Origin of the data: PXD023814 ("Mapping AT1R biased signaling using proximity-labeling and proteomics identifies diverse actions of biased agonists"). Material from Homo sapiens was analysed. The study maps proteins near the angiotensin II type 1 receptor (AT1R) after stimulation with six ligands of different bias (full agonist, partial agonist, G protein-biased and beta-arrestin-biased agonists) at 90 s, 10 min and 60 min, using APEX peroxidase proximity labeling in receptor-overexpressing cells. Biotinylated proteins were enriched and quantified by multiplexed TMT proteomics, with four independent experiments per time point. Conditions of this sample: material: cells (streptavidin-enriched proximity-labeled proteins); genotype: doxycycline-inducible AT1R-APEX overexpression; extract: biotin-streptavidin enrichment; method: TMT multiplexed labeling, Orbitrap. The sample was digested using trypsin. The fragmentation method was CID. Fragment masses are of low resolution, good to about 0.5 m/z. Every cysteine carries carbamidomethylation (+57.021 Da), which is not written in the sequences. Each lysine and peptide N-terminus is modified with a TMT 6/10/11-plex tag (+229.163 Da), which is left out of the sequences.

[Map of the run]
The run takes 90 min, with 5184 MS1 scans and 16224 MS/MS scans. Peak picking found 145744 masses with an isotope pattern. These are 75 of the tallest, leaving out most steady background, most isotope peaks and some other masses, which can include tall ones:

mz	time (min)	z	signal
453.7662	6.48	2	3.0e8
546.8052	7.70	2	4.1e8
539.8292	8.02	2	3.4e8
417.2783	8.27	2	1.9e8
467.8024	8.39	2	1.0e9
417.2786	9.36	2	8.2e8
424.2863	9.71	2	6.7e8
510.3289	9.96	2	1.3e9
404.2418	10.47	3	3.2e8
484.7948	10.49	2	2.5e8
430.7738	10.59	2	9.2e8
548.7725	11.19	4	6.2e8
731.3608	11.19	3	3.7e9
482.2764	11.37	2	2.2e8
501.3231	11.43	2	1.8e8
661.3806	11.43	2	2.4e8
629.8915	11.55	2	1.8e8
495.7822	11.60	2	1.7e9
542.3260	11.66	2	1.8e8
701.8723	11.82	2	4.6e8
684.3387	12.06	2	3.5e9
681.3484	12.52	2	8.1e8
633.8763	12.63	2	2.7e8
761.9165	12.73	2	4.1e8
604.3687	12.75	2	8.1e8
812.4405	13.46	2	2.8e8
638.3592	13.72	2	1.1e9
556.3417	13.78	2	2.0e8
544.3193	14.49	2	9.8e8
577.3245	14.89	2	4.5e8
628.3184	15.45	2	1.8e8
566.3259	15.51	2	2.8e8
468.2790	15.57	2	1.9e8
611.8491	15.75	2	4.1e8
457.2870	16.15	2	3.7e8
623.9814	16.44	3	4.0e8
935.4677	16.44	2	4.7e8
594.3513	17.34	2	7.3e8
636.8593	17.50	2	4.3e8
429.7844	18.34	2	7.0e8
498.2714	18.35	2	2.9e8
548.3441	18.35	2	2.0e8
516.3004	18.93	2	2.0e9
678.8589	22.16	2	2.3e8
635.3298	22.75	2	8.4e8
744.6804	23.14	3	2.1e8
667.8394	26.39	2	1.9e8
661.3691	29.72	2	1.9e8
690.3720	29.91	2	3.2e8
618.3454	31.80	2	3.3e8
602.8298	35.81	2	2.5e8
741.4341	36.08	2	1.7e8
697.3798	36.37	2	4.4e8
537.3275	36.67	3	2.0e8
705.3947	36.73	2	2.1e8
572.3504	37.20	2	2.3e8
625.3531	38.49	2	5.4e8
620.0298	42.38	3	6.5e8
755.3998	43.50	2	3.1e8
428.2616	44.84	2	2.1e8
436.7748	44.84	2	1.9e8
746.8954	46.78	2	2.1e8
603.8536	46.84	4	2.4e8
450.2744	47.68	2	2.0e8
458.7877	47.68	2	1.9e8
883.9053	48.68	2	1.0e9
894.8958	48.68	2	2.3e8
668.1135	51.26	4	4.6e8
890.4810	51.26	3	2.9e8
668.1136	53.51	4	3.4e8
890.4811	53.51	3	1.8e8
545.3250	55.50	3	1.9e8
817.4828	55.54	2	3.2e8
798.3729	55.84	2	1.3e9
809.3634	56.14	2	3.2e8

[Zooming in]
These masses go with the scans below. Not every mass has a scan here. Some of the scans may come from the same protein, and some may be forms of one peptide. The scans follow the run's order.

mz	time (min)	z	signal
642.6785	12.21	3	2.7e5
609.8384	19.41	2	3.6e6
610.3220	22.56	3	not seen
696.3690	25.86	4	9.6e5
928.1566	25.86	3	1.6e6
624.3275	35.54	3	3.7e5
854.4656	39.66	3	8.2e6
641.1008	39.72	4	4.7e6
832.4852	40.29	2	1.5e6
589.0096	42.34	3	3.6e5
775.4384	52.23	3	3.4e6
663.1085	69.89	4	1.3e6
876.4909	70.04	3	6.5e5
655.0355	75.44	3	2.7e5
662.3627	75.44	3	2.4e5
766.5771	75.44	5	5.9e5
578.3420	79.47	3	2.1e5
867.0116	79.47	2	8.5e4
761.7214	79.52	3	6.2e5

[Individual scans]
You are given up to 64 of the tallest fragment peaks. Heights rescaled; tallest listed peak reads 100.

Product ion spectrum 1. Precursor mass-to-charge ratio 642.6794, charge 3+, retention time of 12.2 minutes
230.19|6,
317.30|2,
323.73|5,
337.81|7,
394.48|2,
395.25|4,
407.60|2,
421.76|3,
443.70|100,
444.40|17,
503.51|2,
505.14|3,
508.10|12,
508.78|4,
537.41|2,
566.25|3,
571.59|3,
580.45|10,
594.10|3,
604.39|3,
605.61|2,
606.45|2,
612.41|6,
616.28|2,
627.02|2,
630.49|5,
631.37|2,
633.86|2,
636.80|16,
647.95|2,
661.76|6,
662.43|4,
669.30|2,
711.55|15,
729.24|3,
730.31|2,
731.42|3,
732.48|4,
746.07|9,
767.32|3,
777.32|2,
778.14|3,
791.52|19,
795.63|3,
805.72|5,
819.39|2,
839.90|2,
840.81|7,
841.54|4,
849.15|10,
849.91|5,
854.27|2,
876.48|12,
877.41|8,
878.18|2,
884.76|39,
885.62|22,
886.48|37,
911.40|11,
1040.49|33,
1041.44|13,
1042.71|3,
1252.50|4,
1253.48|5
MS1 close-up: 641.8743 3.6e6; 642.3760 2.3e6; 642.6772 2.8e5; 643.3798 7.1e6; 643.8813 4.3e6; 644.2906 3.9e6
Peptide: SKPDEGSYVCVAR
ID confidence: high, 99%
Ions assigned:
337.81 b2++
443.70 b4++
505.14 y4
508.10 b5++
580.45 b7++
604.39 y5
627.02 y11++
636.80 parent-H2O+++
661.76 b8++
711.55 b9++
767.32 y6
791.52 b10++
854.27 y7
876.48 b12++
886.48 b4
911.40 y8
1040.49 y9
1041.44 y9 M+1
1252.50 y11

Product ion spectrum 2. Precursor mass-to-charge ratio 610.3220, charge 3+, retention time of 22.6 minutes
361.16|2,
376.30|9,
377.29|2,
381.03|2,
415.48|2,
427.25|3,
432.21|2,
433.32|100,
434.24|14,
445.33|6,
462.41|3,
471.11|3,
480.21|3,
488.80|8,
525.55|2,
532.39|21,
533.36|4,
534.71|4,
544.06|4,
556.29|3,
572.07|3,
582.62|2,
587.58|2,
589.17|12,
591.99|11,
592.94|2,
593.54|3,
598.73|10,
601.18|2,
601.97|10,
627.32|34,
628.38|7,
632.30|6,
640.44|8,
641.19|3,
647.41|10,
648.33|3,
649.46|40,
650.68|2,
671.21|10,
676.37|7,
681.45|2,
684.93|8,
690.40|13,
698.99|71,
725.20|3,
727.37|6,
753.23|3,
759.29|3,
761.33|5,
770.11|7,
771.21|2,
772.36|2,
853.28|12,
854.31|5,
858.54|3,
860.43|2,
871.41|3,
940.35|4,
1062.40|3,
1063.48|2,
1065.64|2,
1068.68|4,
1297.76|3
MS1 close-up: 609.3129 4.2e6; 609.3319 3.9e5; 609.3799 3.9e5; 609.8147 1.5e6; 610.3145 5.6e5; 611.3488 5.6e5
Peptide: SYFPESQNDVGK
ID confidence: high, 99%
Ions assigned:
376.30 y1
377.29 y1 M+1
433.32 y2
434.24 y2 M+1
445.33 y6++
480.21 b2
488.80 y7++
532.39 y3
533.36 y3 M+1
591.99 b8++
601.97 y9++
627.32 b3
628.38 b3 M+1
640.44 b9-H2O++
647.41 y4
648.33 y4 M+1
649.46 b9++
698.99 b10++
727.37 b11++
1068.68 b7

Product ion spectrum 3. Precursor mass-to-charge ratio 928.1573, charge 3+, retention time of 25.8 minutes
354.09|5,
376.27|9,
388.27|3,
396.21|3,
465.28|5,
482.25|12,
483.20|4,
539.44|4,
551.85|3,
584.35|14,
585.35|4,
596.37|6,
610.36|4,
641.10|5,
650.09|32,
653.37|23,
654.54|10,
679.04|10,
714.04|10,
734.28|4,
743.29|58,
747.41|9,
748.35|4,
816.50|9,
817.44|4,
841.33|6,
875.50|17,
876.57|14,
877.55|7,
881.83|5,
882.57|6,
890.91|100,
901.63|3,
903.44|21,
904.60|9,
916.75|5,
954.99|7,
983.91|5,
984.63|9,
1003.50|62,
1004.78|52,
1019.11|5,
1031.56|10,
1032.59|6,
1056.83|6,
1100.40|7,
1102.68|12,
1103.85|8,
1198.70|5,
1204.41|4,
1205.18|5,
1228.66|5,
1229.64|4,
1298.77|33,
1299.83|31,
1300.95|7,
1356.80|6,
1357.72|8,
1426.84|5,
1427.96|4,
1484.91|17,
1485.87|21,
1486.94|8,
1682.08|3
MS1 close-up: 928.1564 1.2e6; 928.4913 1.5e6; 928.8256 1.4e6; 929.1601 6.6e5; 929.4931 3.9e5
Peptide: SAPVYQQPQQQPVAQSYGGYK
ID confidence: high, 99%
Ions assigned:
376.27 y1
388.27 b2
539.44 y2
551.85 y8++
584.35 b4
585.35 b4 M+1
596.37 y3
650.09 y10++
653.37 y4
654.54 y4 M+1
679.04 b10++
714.04 y11++
743.29 b11++
747.41 b5
748.35 b5 M+1
816.50 y5
817.44 y5 M+1
875.50 b6
890.91 y14++
903.44 y6
904.60 y6 M+1
954.99 y15++
1003.50 b7
1031.56 y7
1032.59 y7 M+1
1102.68 y8
1103.85 y8 M+1
1228.66 b9
1229.64 b9 M+1
1298.77 y10
1299.83 y10 M+1
1356.80 b10
1426.84 y11
1427.96 y11 M+1
1484.91 b11

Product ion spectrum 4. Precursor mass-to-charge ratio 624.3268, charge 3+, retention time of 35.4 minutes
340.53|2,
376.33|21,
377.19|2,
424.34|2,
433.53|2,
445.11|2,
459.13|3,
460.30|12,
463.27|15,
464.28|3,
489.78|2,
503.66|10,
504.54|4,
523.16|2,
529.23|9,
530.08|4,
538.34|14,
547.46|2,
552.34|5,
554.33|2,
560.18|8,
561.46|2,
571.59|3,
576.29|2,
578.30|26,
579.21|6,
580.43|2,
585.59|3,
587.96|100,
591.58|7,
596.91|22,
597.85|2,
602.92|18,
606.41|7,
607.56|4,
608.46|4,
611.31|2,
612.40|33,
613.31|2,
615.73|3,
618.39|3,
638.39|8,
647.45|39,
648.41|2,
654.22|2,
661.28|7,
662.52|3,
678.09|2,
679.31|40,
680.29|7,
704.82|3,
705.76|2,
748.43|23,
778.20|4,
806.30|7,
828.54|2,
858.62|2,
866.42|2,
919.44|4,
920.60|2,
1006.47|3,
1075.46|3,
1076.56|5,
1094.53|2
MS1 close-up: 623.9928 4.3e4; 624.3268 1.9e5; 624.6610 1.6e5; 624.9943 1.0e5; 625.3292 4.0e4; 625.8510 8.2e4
Peptide: MGEMQLSSVTDSK
ID confidence: high, 99%
Ions assigned:
376.33 y1
377.19 y1 M+1
460.30 b6++
463.27 y2
464.28 y2 M+1
503.66 b7++
529.23 b3-H2O
538.34 b8-H2O++
578.30 y3
579.21 y3 M+1
587.96 b9-H2O++
596.91 b9++
638.39 b10-H2O++
647.45 b10++
679.31 y4
680.29 y4 M+1
704.82 b11++
748.43 b12++
806.30 b5
919.44 b6
920.60 b6 M+1
1006.47 b7
1075.46 b8-H2O

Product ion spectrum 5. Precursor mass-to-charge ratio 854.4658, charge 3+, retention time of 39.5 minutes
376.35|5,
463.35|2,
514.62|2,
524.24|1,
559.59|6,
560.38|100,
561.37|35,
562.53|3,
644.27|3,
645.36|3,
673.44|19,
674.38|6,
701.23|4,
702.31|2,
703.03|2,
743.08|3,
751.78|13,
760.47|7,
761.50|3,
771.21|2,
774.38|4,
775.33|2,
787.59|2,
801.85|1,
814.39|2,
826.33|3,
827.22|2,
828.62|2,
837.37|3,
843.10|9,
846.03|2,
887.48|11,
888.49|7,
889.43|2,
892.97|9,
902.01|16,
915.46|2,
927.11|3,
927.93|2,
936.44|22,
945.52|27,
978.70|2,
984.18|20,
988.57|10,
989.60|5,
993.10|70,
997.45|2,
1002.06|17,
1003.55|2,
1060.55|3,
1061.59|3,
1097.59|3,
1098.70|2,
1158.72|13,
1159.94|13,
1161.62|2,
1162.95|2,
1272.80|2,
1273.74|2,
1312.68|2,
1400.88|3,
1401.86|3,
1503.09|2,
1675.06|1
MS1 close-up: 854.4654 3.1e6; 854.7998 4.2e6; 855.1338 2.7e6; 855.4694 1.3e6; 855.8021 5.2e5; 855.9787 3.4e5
Peptide: ATDGVTLTGINQTGDQSLPSK
ID confidence: fairly high, 90%
Ions assigned:
376.35 y1
463.35 y2
560.38 y3
561.37 y3 M+1
673.44 y4
674.38 y4 M+1
751.78 b13++
760.47 y5
761.50 y5 M+1
774.38 b6
775.33 b6 M+1
787.59 y13++
837.37 b15++
887.48 b7
988.57 b8
989.60 b8 M+1
1003.55 y7
1060.55 y8
1158.72 b10
1161.62 y9
1272.80 b11
1273.74 b11 M+1
1400.88 b12
1401.86 b12 M+1

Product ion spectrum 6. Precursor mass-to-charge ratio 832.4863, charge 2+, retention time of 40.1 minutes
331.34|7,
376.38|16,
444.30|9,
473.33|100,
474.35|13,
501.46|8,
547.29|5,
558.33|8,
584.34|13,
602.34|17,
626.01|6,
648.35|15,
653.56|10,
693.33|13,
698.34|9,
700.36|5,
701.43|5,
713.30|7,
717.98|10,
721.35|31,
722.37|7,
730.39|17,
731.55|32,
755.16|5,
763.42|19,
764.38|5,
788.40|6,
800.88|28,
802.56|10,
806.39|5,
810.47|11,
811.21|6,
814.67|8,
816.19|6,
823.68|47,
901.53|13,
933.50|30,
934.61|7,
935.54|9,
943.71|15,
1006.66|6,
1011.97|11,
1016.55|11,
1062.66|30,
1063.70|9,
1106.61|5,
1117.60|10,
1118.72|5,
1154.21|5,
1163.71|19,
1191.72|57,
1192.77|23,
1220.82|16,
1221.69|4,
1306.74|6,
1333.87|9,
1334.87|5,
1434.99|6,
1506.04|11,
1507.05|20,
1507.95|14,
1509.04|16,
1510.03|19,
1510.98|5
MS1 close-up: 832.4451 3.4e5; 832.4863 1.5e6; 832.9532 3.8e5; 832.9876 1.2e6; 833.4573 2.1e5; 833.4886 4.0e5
Peptide: TLGGYLVEEPK
ID confidence: high, 99%
Ions assigned:
331.34 b1
376.38 y1
444.30 b2
473.33 y2 or a3
501.46 b3
558.33 b4
584.34 y3-H2O
602.34 y3
721.35 b5
722.37 b5 M+1
731.55 y4
823.68 parent-H2O++
933.50 b7
934.61 b7 M+1
943.71 y6
1062.66 b8
1063.70 b8 M+1
1106.61 y7
1163.71 y8
1191.72 b9
1192.77 b9 M+1
1220.82 y9
1221.69 y9 M+1
1333.87 y10
1334.87 y10 M+1

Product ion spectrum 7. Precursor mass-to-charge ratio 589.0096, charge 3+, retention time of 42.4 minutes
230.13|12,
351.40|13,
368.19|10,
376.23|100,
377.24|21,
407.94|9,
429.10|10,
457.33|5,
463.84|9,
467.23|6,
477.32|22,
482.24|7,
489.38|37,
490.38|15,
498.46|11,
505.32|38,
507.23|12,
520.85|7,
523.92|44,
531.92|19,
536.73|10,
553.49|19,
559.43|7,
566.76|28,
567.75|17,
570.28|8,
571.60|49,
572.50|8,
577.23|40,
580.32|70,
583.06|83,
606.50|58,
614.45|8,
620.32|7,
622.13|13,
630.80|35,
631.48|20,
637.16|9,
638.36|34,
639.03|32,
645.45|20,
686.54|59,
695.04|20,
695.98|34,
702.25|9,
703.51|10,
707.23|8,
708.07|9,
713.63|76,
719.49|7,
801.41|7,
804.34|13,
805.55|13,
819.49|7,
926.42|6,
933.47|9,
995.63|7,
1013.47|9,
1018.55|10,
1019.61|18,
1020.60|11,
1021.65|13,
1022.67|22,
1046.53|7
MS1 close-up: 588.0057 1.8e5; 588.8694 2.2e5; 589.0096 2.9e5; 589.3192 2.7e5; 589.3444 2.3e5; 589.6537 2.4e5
Peptide: YNVLNNVETLK
ID confidence: medium, 65%
Ions assigned:
376.23 y1
377.24 y1 M+1
467.23 y6++
489.38 y2
490.38 y2 M+1
507.23 b2
523.92 y7++ or b7++
580.32 y8++
583.06 parent-H2O+++
606.50 b3
639.03 b9++
686.54 b10-H2O++ or y10++
801.41 y5-NH3

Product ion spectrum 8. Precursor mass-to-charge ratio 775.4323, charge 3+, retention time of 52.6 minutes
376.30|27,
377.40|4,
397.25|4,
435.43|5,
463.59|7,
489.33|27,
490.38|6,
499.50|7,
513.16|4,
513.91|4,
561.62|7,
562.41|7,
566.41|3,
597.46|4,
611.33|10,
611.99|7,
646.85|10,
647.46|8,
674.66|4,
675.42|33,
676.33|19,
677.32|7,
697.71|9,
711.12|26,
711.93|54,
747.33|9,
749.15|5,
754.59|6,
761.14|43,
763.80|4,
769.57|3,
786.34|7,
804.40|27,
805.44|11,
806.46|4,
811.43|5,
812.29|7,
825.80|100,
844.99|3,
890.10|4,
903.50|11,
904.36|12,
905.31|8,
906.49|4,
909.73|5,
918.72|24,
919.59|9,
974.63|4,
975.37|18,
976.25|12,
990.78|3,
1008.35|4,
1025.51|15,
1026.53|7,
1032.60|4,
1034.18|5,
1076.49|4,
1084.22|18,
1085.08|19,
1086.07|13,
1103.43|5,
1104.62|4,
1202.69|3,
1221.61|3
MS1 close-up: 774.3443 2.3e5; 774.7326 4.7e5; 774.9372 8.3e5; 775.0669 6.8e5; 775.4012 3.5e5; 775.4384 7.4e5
Peptide: CRPPEGVPVAEVEWLK
ID confidence: high, 99%
Ions assigned:
376.30 y1
377.40 y1 M+1
489.33 y2
490.38 y2 M+1
611.33 b9++
646.85 b10++
675.42 y3
676.33 y3 M+1
761.14 b12++
804.40 y4
805.44 y4 M+1
825.80 b13++
890.10 y14++
903.50 y5
918.72 b14++
975.37 b15++
1025.51 b7
1026.53 b7 M+1
1032.60 y6
1202.69 y8
1221.61 b9

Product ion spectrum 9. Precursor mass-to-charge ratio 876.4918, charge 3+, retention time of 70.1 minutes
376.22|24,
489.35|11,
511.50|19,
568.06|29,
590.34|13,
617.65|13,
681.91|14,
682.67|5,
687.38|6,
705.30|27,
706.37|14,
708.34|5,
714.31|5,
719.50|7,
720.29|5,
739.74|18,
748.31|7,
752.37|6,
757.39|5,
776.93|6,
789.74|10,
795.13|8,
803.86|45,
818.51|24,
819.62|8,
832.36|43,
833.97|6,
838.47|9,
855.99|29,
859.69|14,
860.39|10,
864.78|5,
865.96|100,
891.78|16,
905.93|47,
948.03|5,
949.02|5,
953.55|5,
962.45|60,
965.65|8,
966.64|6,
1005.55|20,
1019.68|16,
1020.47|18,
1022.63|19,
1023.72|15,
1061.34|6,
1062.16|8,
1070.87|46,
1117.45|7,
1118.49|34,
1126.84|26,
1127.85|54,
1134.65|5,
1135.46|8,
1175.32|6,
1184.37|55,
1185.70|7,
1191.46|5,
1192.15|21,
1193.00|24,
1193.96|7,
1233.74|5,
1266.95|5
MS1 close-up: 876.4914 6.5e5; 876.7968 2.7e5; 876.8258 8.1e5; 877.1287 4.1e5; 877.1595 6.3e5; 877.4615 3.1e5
Peptide: LHDINAQLVEDQGFLDTLK
ID confidence: fairly high, 90%
Ions assigned:
376.22 y1
489.35 y2
511.50 b7++
568.06 b8++
590.34 y3
617.65 b9++
681.91 b10++
687.38 y4-H2O
705.30 y4
706.37 y4 M+1
708.34 b4
739.74 b11++
803.86 y12++ or b12++
818.51 y5
819.62 y5 M+1
832.36 b13++
905.93 b14++
962.45 b15++
965.65 y6
966.64 y6 M+1
1005.55 y7-NH3
1019.68 b16++
1022.63 y7
1023.72 y7 M+1
1126.84 b18++
1134.65 b8
1233.74 b9

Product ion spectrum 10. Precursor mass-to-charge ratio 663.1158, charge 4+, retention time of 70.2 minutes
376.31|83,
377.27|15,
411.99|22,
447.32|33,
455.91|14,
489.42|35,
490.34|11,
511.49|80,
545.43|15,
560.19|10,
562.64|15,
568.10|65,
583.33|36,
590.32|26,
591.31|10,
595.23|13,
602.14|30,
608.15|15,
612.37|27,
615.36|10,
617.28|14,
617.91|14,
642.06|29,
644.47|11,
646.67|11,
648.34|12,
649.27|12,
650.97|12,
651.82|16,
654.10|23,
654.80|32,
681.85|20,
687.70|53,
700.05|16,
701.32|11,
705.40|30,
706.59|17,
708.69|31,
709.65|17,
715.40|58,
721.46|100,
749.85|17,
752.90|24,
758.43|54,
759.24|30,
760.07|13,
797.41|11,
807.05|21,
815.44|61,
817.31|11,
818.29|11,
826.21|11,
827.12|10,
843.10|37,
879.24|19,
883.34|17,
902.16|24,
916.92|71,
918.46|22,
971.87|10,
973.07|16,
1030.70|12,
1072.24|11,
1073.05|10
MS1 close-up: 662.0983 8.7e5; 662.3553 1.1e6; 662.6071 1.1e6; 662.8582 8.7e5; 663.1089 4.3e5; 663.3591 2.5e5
Relative to scan 9, this peptide measures about 21.98 Da heavier. The peaks in common include scan 9's b7++, b8++, b10++, y1, y2, y3 and y4. Moved by the same mass, divided by the ion's charge: that scan's b13++ to 843.10, b14++ to 916.92, b15++ to 973.07, b16++ to 1030.70.
Peptide: LHDINAQLVEDQGFLDTLK + a sodium ion in place of a proton (+21.982 Da) (site open)
ID confidence: fairly high, 90%
Ions assigned:
376.31 y1
377.27 y1 M+1
411.99 b5++
447.32 b6++
489.42 y2
490.34 y2 M+1
511.49 b7++
568.10 b8++
590.32 y3
591.31 y3 M+1
595.23 b3
644.47 y9++
681.85 b10++
705.40 y4
706.59 y4 M+1
708.69 y10++ or b4
758.43 y11++
843.10 b13++
879.24 y13++
916.92 b14++
971.87 y15++
973.07 b15++
1030.70 b16++

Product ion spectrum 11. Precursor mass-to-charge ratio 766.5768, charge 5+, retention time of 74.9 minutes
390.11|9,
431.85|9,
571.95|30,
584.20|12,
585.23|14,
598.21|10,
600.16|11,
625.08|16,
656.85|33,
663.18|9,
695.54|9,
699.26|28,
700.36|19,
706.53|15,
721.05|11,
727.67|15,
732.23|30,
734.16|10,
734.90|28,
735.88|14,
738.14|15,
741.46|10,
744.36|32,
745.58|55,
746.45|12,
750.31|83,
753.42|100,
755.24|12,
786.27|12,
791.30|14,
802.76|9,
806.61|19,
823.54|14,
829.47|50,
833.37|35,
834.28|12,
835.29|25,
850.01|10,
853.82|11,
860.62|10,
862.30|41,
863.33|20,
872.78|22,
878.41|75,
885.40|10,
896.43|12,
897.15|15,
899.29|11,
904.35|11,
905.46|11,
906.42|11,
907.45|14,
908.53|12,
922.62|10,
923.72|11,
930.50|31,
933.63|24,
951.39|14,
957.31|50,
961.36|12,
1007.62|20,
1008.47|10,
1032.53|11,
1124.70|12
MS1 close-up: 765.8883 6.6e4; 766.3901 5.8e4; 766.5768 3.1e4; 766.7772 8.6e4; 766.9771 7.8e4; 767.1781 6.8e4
Peptide: VEMEDAHTAVVGIPHGLEDWSFFAVYDGHAGSR
ID confidence: fairly high, 90%
Ions assigned:
390.11 y4
431.85 y8++
571.95 b8++
584.20 y6
656.85 b10++
699.26 y7
706.53 b11++
734.90 b12++
750.31 y20+++
833.37 b5
834.28 b5 M+1
862.30 y8
863.33 y8 M+1
904.35 b6
922.62 y16++
930.50 y26+++
961.36 y9
1007.62 y18++
1032.53 y10
1124.70 y20++ or y31+++

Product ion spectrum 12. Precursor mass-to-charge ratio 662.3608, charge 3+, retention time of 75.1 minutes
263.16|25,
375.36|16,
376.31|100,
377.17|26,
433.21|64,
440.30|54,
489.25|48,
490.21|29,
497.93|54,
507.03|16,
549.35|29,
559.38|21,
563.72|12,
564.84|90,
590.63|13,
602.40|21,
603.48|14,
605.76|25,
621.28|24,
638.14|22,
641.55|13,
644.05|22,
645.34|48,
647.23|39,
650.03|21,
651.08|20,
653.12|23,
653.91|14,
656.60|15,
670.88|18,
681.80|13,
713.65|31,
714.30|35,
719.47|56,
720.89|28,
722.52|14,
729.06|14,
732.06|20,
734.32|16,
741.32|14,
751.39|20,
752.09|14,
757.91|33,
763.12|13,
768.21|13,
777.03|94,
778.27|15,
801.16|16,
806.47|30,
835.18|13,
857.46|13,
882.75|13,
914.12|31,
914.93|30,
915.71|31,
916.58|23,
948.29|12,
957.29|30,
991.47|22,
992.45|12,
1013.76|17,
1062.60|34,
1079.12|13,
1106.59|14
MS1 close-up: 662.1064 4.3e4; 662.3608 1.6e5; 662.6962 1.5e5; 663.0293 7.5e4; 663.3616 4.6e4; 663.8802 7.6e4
Peptide: unknown

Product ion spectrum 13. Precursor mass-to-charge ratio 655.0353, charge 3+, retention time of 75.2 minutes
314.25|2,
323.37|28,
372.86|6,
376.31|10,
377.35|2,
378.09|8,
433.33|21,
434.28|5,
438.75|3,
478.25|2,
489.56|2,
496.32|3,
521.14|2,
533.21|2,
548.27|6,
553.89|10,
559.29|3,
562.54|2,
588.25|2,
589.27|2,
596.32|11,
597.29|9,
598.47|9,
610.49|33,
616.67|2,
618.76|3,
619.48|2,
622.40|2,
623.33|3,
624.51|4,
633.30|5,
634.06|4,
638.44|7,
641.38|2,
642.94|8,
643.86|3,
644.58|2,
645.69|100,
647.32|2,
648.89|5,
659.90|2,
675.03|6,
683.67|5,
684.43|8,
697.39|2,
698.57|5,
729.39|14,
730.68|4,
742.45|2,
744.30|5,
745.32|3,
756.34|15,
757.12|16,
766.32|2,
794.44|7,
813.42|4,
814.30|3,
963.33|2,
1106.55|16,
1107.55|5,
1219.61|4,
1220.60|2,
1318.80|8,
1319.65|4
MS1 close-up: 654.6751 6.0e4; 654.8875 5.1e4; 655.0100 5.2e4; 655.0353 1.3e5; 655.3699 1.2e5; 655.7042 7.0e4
Peptide: SLEGIFDDIVPDGK
ID confidence: fairly high, 90%
Ions assigned:
323.37 y4++
372.86 y5++
376.31 y1
377.35 y1 M+1
433.33 y2
434.28 y2 M+1
496.32 b7++
548.27 y3
553.89 b8++
559.29 b3
610.49 b9++
645.69 y4
729.39 b5
757.12 b12-H2O++
794.44 b13++
1106.55 b8
1107.55 b8 M+1
1219.61 b9
1220.60 b9 M+1
1318.80 b10
1319.65 b10 M+1

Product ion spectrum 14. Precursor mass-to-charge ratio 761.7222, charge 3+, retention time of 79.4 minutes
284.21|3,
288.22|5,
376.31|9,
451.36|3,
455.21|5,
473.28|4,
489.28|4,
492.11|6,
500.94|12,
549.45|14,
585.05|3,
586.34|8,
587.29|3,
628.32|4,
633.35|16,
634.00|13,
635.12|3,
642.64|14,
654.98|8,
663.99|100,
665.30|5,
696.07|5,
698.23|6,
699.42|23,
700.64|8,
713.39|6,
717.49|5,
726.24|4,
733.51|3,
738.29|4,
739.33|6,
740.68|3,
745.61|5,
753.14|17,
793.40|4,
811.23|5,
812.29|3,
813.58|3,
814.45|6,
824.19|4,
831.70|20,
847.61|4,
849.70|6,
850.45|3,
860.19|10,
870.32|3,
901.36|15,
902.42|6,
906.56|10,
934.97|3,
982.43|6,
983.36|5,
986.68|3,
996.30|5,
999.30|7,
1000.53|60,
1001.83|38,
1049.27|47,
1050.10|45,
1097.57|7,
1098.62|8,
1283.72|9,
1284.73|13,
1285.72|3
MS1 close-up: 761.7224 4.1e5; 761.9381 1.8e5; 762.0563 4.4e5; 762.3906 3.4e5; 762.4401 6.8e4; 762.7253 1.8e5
Peptide: NPTDEDVPWPGFILGQTPA
ID confidence: fairly high, 90%
Ions assigned:
288.22 y3
455.21 y5-H2O
473.28 y5
500.94 b7++ or y10++
549.45 b8++
586.34 y6
587.29 y6 M+1
633.35 b9-H2O++ or y12-H2O++
642.64 b9++
699.42 y7
901.36 b6
902.42 b6 M+1
1000.53 y10 or b7
1049.27 b17++
1097.57 b8
1283.72 y12 or b9

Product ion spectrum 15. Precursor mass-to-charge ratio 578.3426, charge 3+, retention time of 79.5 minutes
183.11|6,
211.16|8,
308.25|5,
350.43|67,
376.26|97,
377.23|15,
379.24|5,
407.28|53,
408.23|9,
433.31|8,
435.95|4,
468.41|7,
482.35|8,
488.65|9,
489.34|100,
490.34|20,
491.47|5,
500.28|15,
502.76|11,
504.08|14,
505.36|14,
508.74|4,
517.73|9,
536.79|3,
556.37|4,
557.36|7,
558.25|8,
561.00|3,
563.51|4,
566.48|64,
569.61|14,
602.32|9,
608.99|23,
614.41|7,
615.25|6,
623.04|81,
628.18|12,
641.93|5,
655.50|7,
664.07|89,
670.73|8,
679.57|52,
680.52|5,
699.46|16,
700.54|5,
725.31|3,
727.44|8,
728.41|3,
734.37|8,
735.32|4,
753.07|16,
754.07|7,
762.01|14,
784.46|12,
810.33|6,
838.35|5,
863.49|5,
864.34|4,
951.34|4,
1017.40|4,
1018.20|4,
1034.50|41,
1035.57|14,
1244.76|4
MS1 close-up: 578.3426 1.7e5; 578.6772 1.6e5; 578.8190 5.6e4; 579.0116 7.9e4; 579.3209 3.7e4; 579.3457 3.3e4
Peptide: YLPGPLQDMLK
ID confidence: fairly high, 90%
Ions assigned:
376.26 y1
377.23 y1 M+1
379.24 b5++
435.95 b6++
488.65 y6++
489.34 y2
490.34 y2 M+1
500.28 b7++
602.32 y3-H2O
623.04 b9++
679.57 b10++
863.49 y5
1244.76 b9

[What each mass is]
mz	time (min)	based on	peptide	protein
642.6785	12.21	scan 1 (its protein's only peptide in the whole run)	SKPDEGSYVCVAR	ROBO2 (rests on one peptide)
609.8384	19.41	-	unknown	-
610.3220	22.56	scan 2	SYFPESQNDVGK	ANK3
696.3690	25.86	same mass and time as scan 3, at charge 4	SAPVYQQPQQQPVAQSYGGYK	LASP1
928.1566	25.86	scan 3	SAPVYQQPQQQPVAQSYGGYK	LASP1
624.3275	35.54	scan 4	MGEMQLSSVTDSK	TIAM1
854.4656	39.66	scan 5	ATDGVTLTGINQTGDQSLPSK	-
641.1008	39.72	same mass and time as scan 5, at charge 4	ATDGVTLTGINQTGDQSLPSK	-
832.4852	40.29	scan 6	TLGGYLVEEPK	UNC5B
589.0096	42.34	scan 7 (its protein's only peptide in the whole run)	YNVLNNVETLK (uncertain)	PLA2G4F, if the peptide is right (rests on one peptide)
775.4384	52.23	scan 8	CRPPEGVPVAEVEWLK	UNC5B
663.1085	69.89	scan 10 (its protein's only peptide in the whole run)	LHDINAQLVEDQGFLDTLK with a sodium ion in place of a proton (+21.982 Da) (unlocalised)	AP1B1 (rests on one peptide)
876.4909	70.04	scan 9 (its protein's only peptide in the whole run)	LHDINAQLVEDQGFLDTLK	AP1B1 (rests on one peptide)
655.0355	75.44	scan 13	SLEGIFDDIVPDGK	TIAM1
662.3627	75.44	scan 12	unknown	-
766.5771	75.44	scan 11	VEMEDAHTAVVGIPHGLEDWSFFAVYDGHAGSR	PPM1B
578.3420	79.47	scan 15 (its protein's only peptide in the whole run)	YLPGPLQDMLK	CPLX1 (rests on one peptide)
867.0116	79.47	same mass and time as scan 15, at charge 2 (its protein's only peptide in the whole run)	YLPGPLQDMLK	CPLX1 (rests on one peptide)
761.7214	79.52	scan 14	NPTDEDVPWPGFILGQTPA	SLC5A3

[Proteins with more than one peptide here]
- Scans 4 and 13: 2 peptides of Rho guanine nucleotide exchange factor TIAM1 (TIAM1, Q13009). These scans cover residues 583-595 and 726-739 of its 1591 residues.
- Scans 6 and 8: 2 peptides of Netrin receptor UNC5B (UNC5B, Q8IZJ1). These scans cover residues 174-189 and 733-743 of its 945 residues.